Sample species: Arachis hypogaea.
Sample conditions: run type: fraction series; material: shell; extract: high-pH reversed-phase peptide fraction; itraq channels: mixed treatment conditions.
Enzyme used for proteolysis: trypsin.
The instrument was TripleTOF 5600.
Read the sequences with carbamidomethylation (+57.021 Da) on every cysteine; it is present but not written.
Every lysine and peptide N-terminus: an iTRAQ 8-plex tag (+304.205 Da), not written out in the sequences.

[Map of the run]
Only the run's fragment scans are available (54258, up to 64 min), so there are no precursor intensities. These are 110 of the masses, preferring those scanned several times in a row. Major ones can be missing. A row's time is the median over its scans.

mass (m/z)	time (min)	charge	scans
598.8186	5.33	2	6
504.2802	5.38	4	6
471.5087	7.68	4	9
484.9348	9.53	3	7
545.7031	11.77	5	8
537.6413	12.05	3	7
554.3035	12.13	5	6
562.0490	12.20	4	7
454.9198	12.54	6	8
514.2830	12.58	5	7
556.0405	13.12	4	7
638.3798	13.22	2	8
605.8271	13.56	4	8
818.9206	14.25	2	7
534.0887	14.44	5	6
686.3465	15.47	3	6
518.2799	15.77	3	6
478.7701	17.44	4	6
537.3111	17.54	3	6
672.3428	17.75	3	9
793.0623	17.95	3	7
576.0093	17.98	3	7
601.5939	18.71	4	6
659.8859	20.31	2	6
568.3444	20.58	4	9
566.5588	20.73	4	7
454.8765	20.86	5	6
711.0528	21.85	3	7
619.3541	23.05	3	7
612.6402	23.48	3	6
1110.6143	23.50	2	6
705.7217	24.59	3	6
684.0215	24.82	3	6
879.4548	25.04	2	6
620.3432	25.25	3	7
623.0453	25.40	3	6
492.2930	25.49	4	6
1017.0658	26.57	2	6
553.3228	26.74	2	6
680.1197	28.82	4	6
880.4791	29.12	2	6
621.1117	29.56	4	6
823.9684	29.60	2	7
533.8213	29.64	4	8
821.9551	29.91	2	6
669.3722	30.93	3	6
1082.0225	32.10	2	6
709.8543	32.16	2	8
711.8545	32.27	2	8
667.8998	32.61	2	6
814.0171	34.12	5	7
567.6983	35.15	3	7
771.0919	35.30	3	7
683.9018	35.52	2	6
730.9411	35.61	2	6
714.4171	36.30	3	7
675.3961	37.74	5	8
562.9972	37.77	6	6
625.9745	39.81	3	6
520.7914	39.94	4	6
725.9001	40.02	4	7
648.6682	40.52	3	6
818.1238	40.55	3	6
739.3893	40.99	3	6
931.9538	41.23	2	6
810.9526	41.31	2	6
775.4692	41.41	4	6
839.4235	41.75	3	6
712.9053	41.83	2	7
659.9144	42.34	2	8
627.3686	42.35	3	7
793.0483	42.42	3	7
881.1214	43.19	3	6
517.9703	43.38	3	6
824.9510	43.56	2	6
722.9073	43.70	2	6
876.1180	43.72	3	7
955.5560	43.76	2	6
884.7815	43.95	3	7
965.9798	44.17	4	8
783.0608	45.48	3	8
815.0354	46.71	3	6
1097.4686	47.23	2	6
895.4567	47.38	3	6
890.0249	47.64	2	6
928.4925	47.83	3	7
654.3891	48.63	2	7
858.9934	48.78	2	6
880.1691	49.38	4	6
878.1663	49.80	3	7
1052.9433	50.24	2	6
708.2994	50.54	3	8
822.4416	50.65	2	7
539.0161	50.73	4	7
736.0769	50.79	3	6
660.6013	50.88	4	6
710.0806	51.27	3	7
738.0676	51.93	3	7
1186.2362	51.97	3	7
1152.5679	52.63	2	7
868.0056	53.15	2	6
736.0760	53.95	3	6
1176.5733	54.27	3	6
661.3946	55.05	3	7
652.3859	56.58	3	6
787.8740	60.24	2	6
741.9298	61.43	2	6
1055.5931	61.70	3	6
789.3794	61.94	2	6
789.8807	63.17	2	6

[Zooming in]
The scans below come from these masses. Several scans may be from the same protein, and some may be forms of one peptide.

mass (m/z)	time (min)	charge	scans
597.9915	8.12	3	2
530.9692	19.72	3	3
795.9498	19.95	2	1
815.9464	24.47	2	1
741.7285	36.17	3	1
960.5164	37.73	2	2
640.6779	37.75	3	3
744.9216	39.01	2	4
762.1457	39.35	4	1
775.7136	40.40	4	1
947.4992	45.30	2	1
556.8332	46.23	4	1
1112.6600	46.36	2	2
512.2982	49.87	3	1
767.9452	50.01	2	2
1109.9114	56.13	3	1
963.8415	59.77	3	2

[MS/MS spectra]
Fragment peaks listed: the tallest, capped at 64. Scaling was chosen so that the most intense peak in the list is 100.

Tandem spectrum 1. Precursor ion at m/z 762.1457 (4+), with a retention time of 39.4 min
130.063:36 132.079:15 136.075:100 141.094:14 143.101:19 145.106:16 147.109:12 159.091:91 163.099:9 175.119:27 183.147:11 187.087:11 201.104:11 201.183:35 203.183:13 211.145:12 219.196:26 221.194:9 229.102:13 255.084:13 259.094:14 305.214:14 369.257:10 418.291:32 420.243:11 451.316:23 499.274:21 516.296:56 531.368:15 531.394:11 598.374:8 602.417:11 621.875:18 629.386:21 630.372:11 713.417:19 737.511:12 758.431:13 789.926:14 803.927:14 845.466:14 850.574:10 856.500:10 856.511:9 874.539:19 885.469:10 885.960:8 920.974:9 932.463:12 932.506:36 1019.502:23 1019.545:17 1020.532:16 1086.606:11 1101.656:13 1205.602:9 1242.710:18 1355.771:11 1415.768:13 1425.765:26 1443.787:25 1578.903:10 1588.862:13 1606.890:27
Ions assigned: y1+ +R = 175.119, y4+ +PML = 516.296, y5+ +L = 629.386, y6+ +E = 758.431, y7+ +S = 845.466, y9+ +SS = 1019.502, y10+ +W = 1205.602, b1+ +K = 737.511, b1++ = 369.257, b6+ = 1242.710, b6++ = 621.875, b9+ +GGS = 1443.787, b10+ +Y = 1606.890, b10++ = 803.927, b11++ +Y = 885.469, b12++ +A = 920.974, y4-NH3+ = 499.274, b10-H2O+ = 1588.862, int. LP-CO = 183.147, int. PM-CO = 201.104, int. LP = 211.145, int. PM = 229.102, imm. Y = 136.075, imm. W = 159.091, tag ion = 305.214
Rank 1: KLYGGN(deam)GGSYYAWSSSELPMLR - 90%
Source protein: Cupin type-1 domain-containing protein (Ahy_B08g094160, A0A444Y8A4)

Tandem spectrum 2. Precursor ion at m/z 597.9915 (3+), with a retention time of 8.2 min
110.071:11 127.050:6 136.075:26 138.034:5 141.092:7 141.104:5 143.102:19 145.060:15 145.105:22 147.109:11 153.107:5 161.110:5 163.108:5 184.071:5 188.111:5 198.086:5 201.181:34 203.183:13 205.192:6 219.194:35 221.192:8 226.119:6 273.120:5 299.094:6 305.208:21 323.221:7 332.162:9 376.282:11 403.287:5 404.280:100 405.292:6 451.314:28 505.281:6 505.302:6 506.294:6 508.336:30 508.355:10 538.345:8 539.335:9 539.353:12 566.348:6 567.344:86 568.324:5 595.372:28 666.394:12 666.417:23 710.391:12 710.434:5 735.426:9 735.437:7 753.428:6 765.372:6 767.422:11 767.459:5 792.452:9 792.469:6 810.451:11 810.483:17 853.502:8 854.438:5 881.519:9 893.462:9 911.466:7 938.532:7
Ions assigned: y1+ +K = 451.314, y2+ +G = 508.336, y3+ +S = 595.372, y4+ +D = 710.391, y5+ +G = 767.422, y6+ +S = 854.438, y7+ +G = 911.466, b1+ +V = 404.280, b2+ +Y = 567.344, b3+ +V = 666.417, b5+ +SG = 810.451, b6+ +A = 881.519, b7+ +G = 938.532, y7-H2O+ = 893.462, b4-H2O+ = 735.437, b5-H2O+ = 792.452, a1+ = 376.282, a2+ = 539.353, a6+ = 853.502, int. SG-H2O = 127.050, int. SG = 145.060, int. SGAG = 273.120, imm. Y = 136.075
Rank 1: VYVSGAGSGDSGK - 99%
Source protein: protein-tyrosine-phosphatase (Ahy_B10g105884, A0A444X928)

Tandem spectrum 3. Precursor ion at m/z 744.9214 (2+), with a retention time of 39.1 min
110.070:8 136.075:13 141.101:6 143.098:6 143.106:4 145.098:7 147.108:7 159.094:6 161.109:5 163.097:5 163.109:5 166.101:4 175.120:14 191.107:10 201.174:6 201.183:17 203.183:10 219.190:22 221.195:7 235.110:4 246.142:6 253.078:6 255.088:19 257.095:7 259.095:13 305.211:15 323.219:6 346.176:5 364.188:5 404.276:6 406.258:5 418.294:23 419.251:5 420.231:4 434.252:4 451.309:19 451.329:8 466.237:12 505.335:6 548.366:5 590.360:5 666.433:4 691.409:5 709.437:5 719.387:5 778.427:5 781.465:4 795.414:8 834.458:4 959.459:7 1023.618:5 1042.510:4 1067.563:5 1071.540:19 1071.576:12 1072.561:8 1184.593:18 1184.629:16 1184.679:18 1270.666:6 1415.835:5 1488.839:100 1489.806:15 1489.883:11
Ions assigned: y1+ +R = 175.120, y4+ +YAG = 466.237, y7+ +SLE = 795.414, y9+ +LY = 1071.540, b1+ +L = 418.294, b4+ +LYS = 781.465, b6+ +LE = 1023.618, y6-NH3++ = 346.176, a3+ = 666.433, imm. Y = 136.075, tag ion = 305.211
Rank 1: LLYSLEYAGR - 99%
Source protein: protein-tyrosine-phosphatase (Ahy_B10g105884, A0A444X928)

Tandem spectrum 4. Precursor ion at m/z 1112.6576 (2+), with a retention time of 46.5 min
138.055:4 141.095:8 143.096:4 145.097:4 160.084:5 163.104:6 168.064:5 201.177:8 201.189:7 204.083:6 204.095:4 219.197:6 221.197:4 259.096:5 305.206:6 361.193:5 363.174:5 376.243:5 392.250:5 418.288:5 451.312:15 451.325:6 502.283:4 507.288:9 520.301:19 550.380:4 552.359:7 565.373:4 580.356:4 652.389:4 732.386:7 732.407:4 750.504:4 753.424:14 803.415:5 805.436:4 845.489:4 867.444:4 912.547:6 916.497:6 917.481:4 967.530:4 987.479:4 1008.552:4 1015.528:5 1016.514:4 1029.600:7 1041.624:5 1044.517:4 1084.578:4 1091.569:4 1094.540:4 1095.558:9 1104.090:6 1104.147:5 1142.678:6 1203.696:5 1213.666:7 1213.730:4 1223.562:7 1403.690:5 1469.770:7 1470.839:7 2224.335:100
Ions assigned: y1+ +K = 451.312, y2+ +V = 550.380, y5+ +NTF = 912.547, b1+ +S = 392.250, b2+ +Q = 520.301, b4+ +PD = 732.386, b6+ +LA = 916.497, b7+ +I = 1029.600, b8+ +L = 1142.678, b9+ +A = 1213.730, b2-H2O+ = 502.283, p-NH3++ = 1104.147, p+ = 2224.335
Rank 1: SQPDLAILAVNTFVK - 99%
Source protein: Beta-adaptin-like protein (Ahy_A03g016193, A0A445E2J5)

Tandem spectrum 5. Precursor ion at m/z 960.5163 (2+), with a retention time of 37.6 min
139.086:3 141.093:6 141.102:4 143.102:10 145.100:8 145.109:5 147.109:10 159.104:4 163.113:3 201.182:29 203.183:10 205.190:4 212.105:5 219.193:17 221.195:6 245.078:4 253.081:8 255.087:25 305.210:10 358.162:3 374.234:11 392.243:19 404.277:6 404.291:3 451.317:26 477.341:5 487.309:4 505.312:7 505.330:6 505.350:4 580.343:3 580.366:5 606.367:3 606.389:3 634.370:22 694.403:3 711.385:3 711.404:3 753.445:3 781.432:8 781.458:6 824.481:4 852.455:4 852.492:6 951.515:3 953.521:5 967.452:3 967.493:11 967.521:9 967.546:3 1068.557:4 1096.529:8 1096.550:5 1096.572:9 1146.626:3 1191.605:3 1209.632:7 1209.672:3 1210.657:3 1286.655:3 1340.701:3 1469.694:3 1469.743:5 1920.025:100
Ions assigned: y1+ +K = 451.317, y2+ +E = 580.366, y3+ +M = 711.404, y4+ +L = 824.481, y5+ +E = 953.521, y6+ +D = 1068.557, y8+ +FA = 1286.655, b1+ +S = 392.243, b2+ +L = 505.330, b3+ +E = 634.370, b4+ +F = 781.432, b5+ +A = 852.492, b6+ +D = 967.493, b7+ +E = 1096.550, b8+ +L = 1209.632, b10+ +ME = 1469.694, b2-H2O+ = 487.309, b8-H2O+ = 1191.605, a2+ = 477.341, a3+ = 606.367, a4+ = 753.445, p-H2O++ = 951.515, p+ = 1920.025, int. DEL = 358.162, tag ion = 305.210
Rank 1: SLEFADELMEK - 99%
Source protein: Tetratricopeptide SHNi-TPR domain-containing protein (Ahy_B05g079494, A0A444Z9Z3)

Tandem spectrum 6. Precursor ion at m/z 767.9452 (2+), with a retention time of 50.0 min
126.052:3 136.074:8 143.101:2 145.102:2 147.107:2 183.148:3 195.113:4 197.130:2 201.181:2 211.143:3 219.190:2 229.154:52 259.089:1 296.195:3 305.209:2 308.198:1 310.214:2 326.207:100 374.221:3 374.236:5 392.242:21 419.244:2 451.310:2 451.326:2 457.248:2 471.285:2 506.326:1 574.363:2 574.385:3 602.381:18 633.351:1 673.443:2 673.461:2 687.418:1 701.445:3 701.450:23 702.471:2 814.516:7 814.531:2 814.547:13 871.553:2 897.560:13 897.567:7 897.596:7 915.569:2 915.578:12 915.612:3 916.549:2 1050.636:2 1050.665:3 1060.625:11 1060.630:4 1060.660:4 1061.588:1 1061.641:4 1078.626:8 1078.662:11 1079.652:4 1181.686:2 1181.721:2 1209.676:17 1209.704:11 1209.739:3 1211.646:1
Ions assigned: y2+ +PI = 229.154, y3+ +P = 326.207, y4+ +M = 457.248, b1+ +S = 392.242, b3+ +PI = 602.381, b4+ +V = 701.450, b5+ +I = 814.531, b6+ +T = 915.578, b8+ +YM = 1209.676, y2-H2O+ = 211.143, y3-H2O+ = 308.198, b2-H2O+ = 471.285, b6-H2O+ = 897.567, b7-H2O+ = 1060.630, a3+ = 574.385, a8+ = 1181.686, int. PP = 195.113, int. PIV = 310.214, imm. Y = 136.074, tag ion = 305.209, b7-H2O+ 13C = 1061.641
Rank 1: SPIVITYMPPI - 99%
Source protein: Subtilisin-like protease SBT1.3 (Ahy_B09g100183, A0A444XX17)

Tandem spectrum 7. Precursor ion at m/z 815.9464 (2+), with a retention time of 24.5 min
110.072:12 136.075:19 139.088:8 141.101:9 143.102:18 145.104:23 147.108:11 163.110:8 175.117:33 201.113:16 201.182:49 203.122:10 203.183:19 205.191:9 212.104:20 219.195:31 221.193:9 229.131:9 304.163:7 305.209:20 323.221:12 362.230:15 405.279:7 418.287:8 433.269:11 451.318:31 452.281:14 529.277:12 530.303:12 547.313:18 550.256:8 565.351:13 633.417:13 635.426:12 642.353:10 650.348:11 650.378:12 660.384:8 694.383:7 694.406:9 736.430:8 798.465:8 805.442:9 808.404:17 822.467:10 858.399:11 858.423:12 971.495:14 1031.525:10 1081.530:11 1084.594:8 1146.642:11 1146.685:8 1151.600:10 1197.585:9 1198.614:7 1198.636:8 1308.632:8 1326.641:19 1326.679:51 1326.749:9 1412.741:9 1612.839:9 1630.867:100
Ions assigned: y1+ +R = 175.117, y8+ = 858.399, y9+ +L = 971.495, y10+ +L = 1084.594, y11+ +N = 1198.614, b1+ +G = 362.230, b2+ +A = 433.269, b3+ +N = 547.313, b4+ +L = 660.384, y2-NH3+ = 229.131, y5-NH3+ = 550.256, a2+ = 405.279, p+ = 1630.867, imm. Y = 136.075, tag ion = 305.209
Rank 1: GANLLGYAYGTAR - 99%
Source protein: Subtilisin-like protease SBT1.3 (Ahy_B09g100183, A0A444XX17)

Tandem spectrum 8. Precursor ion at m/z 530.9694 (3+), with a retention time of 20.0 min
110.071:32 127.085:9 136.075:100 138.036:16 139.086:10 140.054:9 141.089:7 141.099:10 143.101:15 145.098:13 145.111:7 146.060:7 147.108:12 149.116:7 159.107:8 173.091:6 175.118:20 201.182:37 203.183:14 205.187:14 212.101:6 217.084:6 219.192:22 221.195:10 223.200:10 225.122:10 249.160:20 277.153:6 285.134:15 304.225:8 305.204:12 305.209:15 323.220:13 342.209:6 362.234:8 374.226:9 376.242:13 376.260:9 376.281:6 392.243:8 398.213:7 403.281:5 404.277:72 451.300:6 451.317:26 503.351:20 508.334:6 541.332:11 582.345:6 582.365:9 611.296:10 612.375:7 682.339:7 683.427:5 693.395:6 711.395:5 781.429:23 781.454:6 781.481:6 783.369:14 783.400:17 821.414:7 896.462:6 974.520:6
Ions assigned: y1+ +K = 451.317, y2+ +M = 582.365, y3+ +E = 711.395, b1+ +V = 404.277, b2+ +V = 503.351, b4+ +YD = 781.429, y3-H2O+ = 693.395, a1+ = 376.281, imm. Y = 136.075, tag ion = 305.209
Rank 1: VVYDVEMK - 99%
Source protein: peptidylprolyl isomerase (Ahy_A06g030833, A0A445CXL3)

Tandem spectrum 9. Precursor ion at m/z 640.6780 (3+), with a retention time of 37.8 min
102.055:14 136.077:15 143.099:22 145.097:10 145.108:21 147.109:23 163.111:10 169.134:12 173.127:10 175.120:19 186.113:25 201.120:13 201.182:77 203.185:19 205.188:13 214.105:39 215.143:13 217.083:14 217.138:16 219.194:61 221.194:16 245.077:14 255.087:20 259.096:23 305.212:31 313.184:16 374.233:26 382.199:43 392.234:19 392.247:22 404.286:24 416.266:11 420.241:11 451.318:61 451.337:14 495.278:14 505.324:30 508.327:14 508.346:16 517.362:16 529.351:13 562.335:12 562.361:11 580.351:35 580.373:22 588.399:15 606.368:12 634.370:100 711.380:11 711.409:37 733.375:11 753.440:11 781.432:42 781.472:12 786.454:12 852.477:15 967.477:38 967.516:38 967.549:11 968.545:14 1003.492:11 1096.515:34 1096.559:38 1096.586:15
The same neutral mass as scan 5, in a different charge state and at about the same time. The peaks in common include that scan's b1+, b2+, b3+, b4+, b5+, b7+, y1+ and y3+.
Ions assigned: y1+ +K = 451.318, y2+ +E = 580.351, y3+ +M = 711.409, b1+ +S = 392.247, b2+ +L = 505.324, b3+ +E = 634.370, b4+ +F = 781.432, b5+ +A = 852.477, b6+ +D = 967.516, b7+ +E = 1096.559, y2-H2O+ = 562.361, a3+ = 606.368, a4+ = 753.440, imm. E = 102.055, tag ion = 305.212
Rank 1: SLEFADELMEK - 99%
Source protein: Tetratricopeptide SHNi-TPR domain-containing protein (Ahy_B05g079494, A0A444Z9Z3)

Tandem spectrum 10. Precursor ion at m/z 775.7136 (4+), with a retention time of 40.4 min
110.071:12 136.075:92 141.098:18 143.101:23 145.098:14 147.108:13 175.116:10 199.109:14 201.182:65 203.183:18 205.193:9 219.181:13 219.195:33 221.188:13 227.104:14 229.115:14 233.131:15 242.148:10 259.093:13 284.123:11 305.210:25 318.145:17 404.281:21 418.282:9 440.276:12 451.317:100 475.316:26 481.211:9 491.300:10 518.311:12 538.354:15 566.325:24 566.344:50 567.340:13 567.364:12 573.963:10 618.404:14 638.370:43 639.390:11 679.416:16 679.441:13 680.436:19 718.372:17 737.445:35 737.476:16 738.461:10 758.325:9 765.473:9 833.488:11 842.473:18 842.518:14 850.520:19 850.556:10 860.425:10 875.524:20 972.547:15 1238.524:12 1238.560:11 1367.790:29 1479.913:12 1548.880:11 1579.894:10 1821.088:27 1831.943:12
Ions assigned: y1+ +K = 451.317, y6+ = 1367.790, y10++ = 875.524, y11+ +A = 1821.088, b1+ +V = 404.281, b2+ +A = 475.316, b3+ +Y = 638.370, b4+ +V = 737.445, b5+ +L = 850.520, int. AGI = 242.148, imm. Y = 136.075, tag ion = 305.210
Rank 1: VAYVLQGSGVAGIVLPEKEEK as its M+1 isotope - 90%
Source protein: Cupin type-1 domain-containing protein (Ahy_B08g094160, A0A444Y8A4)

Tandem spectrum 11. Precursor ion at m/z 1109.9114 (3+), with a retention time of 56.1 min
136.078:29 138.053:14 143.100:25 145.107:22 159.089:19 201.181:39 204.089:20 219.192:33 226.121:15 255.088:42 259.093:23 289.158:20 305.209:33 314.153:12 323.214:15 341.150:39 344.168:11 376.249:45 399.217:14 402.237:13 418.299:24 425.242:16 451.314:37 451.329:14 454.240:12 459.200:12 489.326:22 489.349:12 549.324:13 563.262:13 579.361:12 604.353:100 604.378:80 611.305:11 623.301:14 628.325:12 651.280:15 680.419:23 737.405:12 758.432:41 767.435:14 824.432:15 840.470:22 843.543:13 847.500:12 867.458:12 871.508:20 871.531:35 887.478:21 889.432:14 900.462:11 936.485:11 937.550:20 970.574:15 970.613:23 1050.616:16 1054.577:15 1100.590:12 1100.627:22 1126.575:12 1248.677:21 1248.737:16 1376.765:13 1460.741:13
Ions assigned: y1+ +K = 451.314, y2+ +Q = 579.361, y3+ +T = 680.419, y4+ +C = 840.470, y6+ +FL = 1100.590, b1+ +A = 376.249, b2+ +L = 489.326, b3+ +D = 604.353, b5+ +PG = 758.432, b6+ +L = 871.508, b7+ +V = 970.574, b9+ +YD = 1248.677, imm. Y = 136.078, tag ion = 305.209
Rank 1: ALDPGLVYDISPQDYFEFLCTQK - 99%
Source protein: Subtilisin-like protease SBT1.3 (Ahy_B09g100183, A0A444XX17)

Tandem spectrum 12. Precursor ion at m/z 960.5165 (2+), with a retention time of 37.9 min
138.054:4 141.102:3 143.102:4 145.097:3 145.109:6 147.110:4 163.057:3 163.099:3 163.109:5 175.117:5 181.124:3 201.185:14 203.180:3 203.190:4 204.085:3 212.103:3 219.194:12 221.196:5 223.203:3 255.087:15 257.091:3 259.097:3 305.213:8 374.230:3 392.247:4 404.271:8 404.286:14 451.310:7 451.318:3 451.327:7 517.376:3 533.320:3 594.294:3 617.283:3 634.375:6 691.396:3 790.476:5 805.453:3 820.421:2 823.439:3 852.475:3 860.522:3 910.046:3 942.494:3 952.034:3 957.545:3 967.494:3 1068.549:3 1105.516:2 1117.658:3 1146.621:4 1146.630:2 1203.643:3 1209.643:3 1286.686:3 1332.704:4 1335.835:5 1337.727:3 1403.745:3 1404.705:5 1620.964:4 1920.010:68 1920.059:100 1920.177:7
Same precursor as scan 5 and at about the same time. Recurring here: that scan's b1+, b3+, b5+, b6+, b8+, y1+ and y6+.
Ions assigned: y1+ +K = 451.318, y6+ = 1068.549, y8+ +FA = 1286.686, b1+ +S = 392.247, b3+ +LE = 634.375, b5+ +FA = 852.475, b6+ +D = 967.494, b8+ +EL = 1209.643, tag ion = 305.213
Rank 1: SLEFADELMEK - 90%
Source protein: Tetratricopeptide SHNi-TPR domain-containing protein (Ahy_B05g079494, A0A444Z9Z3)

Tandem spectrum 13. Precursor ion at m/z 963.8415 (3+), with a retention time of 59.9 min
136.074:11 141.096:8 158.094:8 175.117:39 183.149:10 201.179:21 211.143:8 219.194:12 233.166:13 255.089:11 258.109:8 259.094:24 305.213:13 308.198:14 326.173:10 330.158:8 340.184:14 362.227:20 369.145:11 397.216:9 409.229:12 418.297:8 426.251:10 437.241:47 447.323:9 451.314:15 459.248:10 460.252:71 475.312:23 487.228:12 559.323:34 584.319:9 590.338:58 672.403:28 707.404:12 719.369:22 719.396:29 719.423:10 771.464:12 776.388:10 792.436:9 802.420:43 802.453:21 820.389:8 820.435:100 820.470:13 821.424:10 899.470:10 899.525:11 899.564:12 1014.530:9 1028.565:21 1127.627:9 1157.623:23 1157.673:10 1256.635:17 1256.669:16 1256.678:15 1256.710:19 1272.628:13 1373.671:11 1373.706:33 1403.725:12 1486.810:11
Ions assigned: y1+ +R = 175.117, y4+ +GLD = 460.252, y5+ +V = 559.323, y6+ +I = 672.403, y7+ +V = 771.464, y8+ +Q = 899.525, y9+ +E = 1028.565, y10+ +E = 1157.623, y11+ +D = 1272.628, y12+ +T = 1373.706, b2+ +GI = 475.312, b3+ +D = 590.338, b4+ +E = 719.396, b5+ +T = 820.435, b7+ +PP = 1014.530, b8+ +L = 1127.627, b9+ +E = 1256.669, b10+ +F = 1403.725, y1-NH3+ = 158.094, b5-H2O+ = 802.420, b6-H2O+ = 899.470, a2+ = 447.323, a5+ = 792.436, int. PL-CO = 183.149, int. PL = 211.143, int. EQ = 258.109, int. EE = 259.094, int. PPL = 308.198, int. PLE = 340.184, tag ion = 305.213
Rank 1: GIDETPPLEFITDEEQVIVGLDR - 99%
Source protein: peptidylprolyl isomerase (Ahy_A06g030833, A0A445CXL3)

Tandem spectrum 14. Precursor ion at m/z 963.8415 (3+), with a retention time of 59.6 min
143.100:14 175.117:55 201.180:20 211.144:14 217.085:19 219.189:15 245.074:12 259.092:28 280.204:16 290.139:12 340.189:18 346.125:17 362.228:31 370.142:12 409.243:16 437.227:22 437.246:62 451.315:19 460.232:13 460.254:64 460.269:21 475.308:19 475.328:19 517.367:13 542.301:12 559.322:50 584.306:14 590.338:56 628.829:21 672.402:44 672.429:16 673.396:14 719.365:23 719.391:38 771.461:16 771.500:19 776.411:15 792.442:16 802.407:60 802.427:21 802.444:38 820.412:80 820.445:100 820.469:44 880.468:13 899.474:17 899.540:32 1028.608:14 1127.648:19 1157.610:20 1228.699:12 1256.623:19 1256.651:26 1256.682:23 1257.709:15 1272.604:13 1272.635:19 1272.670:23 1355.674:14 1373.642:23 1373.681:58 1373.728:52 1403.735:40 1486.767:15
The same precursor as scan 13 and at about the same time. Recurring here: scan 13's y4+, y5+, y6+, y7+, y8+, y10+, y11+ and y12+.
Ions assigned: y1+ +R = 175.117, y4+ +GLD = 460.254, y5+ +V = 559.322, y6+ +I = 672.402, y7+ +V = 771.461, y8+ +Q = 899.540, y10+ +EE = 1157.610, y11+ +D = 1272.635, y12+ +T = 1373.681, y13+ +I = 1486.767, b1+ +G = 362.228, b3+ +ID = 590.338, b4+ +E = 719.391, b5+ +T = 820.445, b9+ = 1256.682, b10+ +F = 1403.735, y5-NH3+ = 542.301, y12-H2O+ = 1355.674, b5-H2O+ = 802.427, b6-H2O+ = 899.474, a5+ = 792.442, int. PL = 211.144, int. DE = 245.074, int. EE = 259.092, int. DET = 346.125, int. TPPL = 409.243, int. PPLEF = 584.306
Rank 1: GIDETPPLEFITDEEQVIVGLDR - 99%
Source protein: peptidylprolyl isomerase (Ahy_A06g030833, A0A445CXL3)

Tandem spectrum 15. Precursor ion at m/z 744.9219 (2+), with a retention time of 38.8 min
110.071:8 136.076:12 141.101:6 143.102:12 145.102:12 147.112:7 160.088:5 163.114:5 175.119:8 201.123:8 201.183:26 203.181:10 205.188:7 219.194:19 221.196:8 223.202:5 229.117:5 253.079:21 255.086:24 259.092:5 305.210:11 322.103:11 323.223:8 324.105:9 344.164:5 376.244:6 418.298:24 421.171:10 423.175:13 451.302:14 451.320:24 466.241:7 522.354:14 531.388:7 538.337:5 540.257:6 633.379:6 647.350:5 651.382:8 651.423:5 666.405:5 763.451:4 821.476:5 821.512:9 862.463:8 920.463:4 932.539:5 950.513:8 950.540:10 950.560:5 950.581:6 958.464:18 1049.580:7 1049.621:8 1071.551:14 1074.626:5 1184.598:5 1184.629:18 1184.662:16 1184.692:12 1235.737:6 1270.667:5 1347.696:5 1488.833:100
The same precursor as scan 3 and at about the same time. Recurring here: that scan's b1+, y1+, y4+ and y9+.
Ions assigned: y1+ +R = 175.119, y4+ +YAG = 466.241, y8+ = 958.464, y9+ +L = 1071.551, b1+ +L = 418.298, b2+ +L = 531.388, p+ = 1488.833, imm. Y = 136.076
Rank 1: LLYSLEYAGR - 90%
Source protein: protein-tyrosine-phosphatase (Ahy_B10g105884, A0A444X928)

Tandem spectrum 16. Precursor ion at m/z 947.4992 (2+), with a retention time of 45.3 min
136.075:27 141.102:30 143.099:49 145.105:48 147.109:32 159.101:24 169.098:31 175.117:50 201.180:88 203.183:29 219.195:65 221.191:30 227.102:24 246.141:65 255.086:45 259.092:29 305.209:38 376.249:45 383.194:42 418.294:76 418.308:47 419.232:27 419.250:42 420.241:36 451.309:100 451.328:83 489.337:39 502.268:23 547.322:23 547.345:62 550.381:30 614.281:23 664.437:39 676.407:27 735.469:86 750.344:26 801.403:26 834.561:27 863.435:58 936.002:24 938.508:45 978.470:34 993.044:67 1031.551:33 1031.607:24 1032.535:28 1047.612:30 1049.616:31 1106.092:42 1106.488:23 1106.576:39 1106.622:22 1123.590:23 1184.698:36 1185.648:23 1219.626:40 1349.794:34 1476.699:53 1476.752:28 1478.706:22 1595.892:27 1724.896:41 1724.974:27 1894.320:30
Ions assigned: y1+ +R = 175.117, y3+ +MI = 419.250, y6+ +ESD = 750.344, y7+ +L = 863.435, y8+ +D = 978.470, y12+ = 1476.699, b1+ +I = 418.294, b2+ +E = 547.345, b6+ = 1031.551, p-H2O++ = 938.508
Rank 1: IEQIQDLESDMIR - 99%
Source protein: Protein MOR1 (Ahy_A09g041405, A0A445BCP2)

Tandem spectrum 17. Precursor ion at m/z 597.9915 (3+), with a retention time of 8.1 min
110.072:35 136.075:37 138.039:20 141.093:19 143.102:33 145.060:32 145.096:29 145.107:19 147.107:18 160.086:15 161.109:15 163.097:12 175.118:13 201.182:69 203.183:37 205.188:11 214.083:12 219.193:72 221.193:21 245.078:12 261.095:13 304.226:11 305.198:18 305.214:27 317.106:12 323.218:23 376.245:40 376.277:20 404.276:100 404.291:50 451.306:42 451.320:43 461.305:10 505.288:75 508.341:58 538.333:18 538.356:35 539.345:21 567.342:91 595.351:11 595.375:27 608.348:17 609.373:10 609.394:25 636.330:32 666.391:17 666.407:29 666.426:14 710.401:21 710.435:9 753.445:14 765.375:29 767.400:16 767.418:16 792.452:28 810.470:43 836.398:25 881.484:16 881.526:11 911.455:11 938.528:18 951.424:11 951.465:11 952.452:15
The same precursor as scan 2 and at about the same time. The peaks in common include scan 2's b2+, b3+, b7+, y1+, y2+, y3+, y4+ and y5+.
Ions assigned: y1+ +K = 451.320, y2+ +G = 508.341, y3+ +S = 595.375, y4+ +D = 710.401, y5+ +G = 767.418, b1+ +V = 404.276, b2+ +Y = 567.342, b3+ +V = 666.407, b4+ +S = 753.445, b5+ +G = 810.470, b7+ +AG = 938.528, b5-H2O+ = 792.452, a2+ = 539.345, imm. Y = 136.075, tag ion = 305.214
Rank 1: VYVSGAGSGDSGK - 99%
Source protein: protein-tyrosine-phosphatase (Ahy_B10g105884, A0A444X928)

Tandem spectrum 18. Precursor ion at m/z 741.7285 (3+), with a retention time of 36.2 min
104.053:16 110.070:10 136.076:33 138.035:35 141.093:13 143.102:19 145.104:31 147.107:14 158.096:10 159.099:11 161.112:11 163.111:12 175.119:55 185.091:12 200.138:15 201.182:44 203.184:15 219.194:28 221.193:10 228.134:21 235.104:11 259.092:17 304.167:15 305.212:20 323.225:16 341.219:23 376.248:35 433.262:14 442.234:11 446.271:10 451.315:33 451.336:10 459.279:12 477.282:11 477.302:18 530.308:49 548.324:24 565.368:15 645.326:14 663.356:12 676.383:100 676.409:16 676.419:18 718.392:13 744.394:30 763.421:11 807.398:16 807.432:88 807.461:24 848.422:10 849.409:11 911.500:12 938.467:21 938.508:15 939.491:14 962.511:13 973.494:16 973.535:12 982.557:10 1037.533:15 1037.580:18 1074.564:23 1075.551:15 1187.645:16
Ions assigned: y1+ +R = 175.119, y4+ +NLQ = 530.308, b1+ +A = 376.248, b2+ +T = 477.302, b3+ +A = 548.324, b4+ +Q = 676.383, b5+ +M = 807.432, b6+ +M = 938.467, b7+ +V = 1037.533, b2-H2O+ = 459.279, imm. M = 104.053, tag ion = 305.212
Rank 1: ATAQMMVLTTQVNNLQR - 80%
Source protein: NAB domain-containing protein (Ahy_A05g024693, A0A445D6E3), if the peptide is right

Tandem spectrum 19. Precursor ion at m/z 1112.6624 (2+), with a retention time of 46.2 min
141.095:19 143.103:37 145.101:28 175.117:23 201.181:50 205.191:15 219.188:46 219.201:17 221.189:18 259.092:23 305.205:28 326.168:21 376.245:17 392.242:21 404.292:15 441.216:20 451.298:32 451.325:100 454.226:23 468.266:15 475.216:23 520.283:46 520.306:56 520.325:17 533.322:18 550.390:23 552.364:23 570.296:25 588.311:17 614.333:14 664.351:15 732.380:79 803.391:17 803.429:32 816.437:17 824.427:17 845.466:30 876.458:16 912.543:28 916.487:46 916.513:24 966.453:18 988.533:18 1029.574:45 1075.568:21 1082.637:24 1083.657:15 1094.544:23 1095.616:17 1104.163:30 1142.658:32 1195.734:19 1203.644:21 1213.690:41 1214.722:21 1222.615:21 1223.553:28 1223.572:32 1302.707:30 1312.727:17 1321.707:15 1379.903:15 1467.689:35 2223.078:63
The same precursor as scan 4 and at about the same time. Shared peaks include that scan's b1+, b2+, b4+, b6+, b8+, y2+ and y5+.
Ions assigned: y1+ +K = 451.325, y2+ +V = 550.390, y5+ +NTF = 912.543, y7+ +AV = 1082.637, y8+ +L = 1195.734, b1+ +S = 392.242, b2+ +Q = 520.306, b4+ +PD = 732.380, b5+ +L = 845.466, b6+ +A = 916.513, b7+ +I = 1029.574, b8+ +L = 1142.658, b9+ +A = 1213.690, y7-NH3++ = 533.322, p-NH3++ = 1104.163, int. PDL = 326.168, int. QPDL = 454.226
Rank 1: SQPDLAILAVNTFVK - 99%
Source protein: Beta-adaptin-like protein (Ahy_A03g016193, A0A445E2J5)

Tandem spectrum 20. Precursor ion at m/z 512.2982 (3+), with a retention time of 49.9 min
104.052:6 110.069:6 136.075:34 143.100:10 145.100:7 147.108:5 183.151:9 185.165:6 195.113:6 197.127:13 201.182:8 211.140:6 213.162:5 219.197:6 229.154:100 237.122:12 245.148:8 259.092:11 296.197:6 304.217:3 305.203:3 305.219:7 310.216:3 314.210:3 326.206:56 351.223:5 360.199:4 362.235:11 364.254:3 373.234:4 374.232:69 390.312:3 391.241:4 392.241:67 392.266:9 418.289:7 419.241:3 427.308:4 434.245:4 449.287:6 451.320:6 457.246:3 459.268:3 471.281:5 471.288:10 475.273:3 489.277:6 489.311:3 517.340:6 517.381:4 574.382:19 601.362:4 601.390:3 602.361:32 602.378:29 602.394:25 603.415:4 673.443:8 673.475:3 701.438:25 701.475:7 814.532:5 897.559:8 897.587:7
Same neutral mass as scan 6, at another charge and at about the same time. The peaks in common include scan 6's b1+, b3+, b4+, b5+, y2+, y3+ and y4+.
Ions assigned: y2+ +PI = 229.154, y3+ +P = 326.206, y4+ +M = 457.246, b1+ +S = 392.241, b3+ +PI = 602.378, b4+ +V = 701.438, b5+ +I = 814.532, b2-H2O+ = 471.288, b6-H2O+ = 897.559, a3+ = 574.382, int. PP = 195.113, imm. M = 104.052, imm. Y = 136.075
Rank 1: SPIVITYMPPI - 99%
Source protein: Subtilisin-like protease SBT1.3 (Ahy_B09g100183, A0A444XX17)

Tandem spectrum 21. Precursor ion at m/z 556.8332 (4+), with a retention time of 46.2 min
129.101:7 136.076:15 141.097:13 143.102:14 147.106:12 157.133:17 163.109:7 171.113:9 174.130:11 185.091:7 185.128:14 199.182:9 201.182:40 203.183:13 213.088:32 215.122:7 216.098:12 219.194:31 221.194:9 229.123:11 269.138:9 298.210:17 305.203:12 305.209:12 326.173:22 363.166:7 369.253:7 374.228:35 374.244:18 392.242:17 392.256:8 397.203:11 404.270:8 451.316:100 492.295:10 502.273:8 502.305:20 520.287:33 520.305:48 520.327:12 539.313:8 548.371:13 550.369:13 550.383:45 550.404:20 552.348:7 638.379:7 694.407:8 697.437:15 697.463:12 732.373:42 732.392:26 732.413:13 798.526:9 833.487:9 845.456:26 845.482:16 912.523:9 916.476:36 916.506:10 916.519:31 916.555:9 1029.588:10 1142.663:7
The same neutral mass as scan 4, in a different charge state and at about the same time. The peaks in common include that scan's b1+, b2+, b4+, b6+, b7+, b8+, y1+ and y2+.
Ions assigned: y1+ +K = 451.316, y2+ +V = 550.383, y3+ +F = 697.463, b1+ +S = 392.242, b2+ +Q = 520.305, b4+ +PD = 732.392, b5+ +L = 845.456, b6+ +A = 916.506, b7+ +I = 1029.588, b8+ +L = 1142.663, int. LAI = 298.210, int. PDL = 326.173, int. NTF = 363.166
Rank 1: SQPDLAILAVNTFVK - 99%
Source protein: Beta-adaptin-like protein (Ahy_A03g016193, A0A445E2J5)

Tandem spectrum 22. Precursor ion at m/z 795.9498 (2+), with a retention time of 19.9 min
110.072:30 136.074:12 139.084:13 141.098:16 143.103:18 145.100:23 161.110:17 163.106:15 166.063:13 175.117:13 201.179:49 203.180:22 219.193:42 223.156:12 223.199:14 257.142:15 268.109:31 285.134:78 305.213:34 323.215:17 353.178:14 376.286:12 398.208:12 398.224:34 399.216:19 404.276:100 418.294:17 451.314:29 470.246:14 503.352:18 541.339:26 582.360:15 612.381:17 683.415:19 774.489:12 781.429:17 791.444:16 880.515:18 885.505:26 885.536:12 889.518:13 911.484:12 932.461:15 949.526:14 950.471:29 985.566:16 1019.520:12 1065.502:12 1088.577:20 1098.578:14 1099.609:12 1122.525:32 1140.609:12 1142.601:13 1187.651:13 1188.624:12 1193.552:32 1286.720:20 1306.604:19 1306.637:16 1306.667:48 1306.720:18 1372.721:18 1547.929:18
The same neutral mass as scan 8, in a different charge state and at about the same time. The peaks in common include scan 8's b1+, b2+, b4+, y1+ and y2+.
Ions assigned: y1+ +K = 451.314, y2+ +M = 582.360, y6+ = 1088.577, y7+ +V = 1187.651, b1+ +V = 404.276, b2+ +V = 503.352, b4+ +YD = 781.429, b5+ +V = 880.515, b7+ +EM = 1140.609, a1+ = 376.286, imm. Y = 136.074, tag ion = 305.213
Rank 1: VVYDVEMK - 99%
Source protein: peptidylprolyl isomerase (Ahy_A06g030833, A0A445CXL3)

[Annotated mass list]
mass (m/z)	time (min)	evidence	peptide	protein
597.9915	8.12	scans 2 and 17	VYVSGAGSGDSGK	protein-tyrosine-phosphatase (A0A444X928)
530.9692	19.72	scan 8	VVYDVEMK	peptidylprolyl isomerase (A0A445CXL3)
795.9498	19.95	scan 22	VVYDVEMK	peptidylprolyl isomerase (A0A445CXL3)
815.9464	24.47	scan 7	GANLLGYAYGTAR	Subtilisin-like protease SBT1.3 (A0A444XX17)
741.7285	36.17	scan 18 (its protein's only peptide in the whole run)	ATAQMMVLTTQVNNLQR (uncertain)	NAB domain-containing protein (A0A445D6E3), if the peptide is right (rests on one peptide)
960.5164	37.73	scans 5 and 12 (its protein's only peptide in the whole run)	SLEFADELMEK	Tetratricopeptide SHNi-TPR domain-containing protein (A0A444Z9Z3) (rests on one peptide)
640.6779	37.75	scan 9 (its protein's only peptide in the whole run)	SLEFADELMEK	Tetratricopeptide SHNi-TPR domain-containing protein (A0A444Z9Z3) (rests on one peptide)
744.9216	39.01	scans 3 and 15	LLYSLEYAGR	protein-tyrosine-phosphatase (A0A444X928)
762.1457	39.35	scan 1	KLYGGN(deam)GGSYYAWSSSELPMLR	Cupin type-1 domain-containing protein (A0A444Y8A4)
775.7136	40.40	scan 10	VAYVLQGSGVAGIVLPEKEEK as its M+1 isotope	Cupin type-1 domain-containing protein (A0A444Y8A4)
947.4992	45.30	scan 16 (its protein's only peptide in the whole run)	IEQIQDLESDMIR	Protein MOR1 (A0A445BCP2) (rests on one peptide)
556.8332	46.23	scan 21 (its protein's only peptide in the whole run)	SQPDLAILAVNTFVK	Beta-adaptin-like protein (A0A445E2J5) (rests on one peptide)
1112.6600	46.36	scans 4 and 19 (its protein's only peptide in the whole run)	SQPDLAILAVNTFVK	Beta-adaptin-like protein (A0A445E2J5) (rests on one peptide)
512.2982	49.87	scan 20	SPIVITYMPPI	Subtilisin-like protease SBT1.3 (A0A444XX17)
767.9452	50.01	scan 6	SPIVITYMPPI	Subtilisin-like protease SBT1.3 (A0A444XX17)
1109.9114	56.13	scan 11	ALDPGLVYDISPQDYFEFLCTQK	Subtilisin-like protease SBT1.3 (A0A444XX17)
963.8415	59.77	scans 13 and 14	GIDETPPLEFITDEEQVIVGLDR	peptidylprolyl isomerase (A0A445CXL3)

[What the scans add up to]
- Scans 1 and 10: 2 peptides of Cupin type-1 domain-containing protein (Ahy_B08g094160, A0A444Y8A4). These scans cover residues 12-33 and 60-80 of its 356 residues.
- Scans 2, 3, 15 and 17: 2 peptides of protein-tyrosine-phosphatase (Ahy_B10g105884, A0A444X928). These scans cover residues 67-79 and 87-96 of its 363 residues.
- Scans 6, 7, 11 and 20: 3 peptides of Subtilisin-like protease SBT1.3 (Ahy_B09g100183, A0A444XX17). These scans cover residues 246-258, 633-655 and 775-785 of its 785 residues.
- Scans 8, 13, 14 and 22: 2 peptides of peptidylprolyl isomerase (Ahy_A06g030833, A0A445CXL3). These scans cover residues 307-329 and 368-375 of its 591 residues.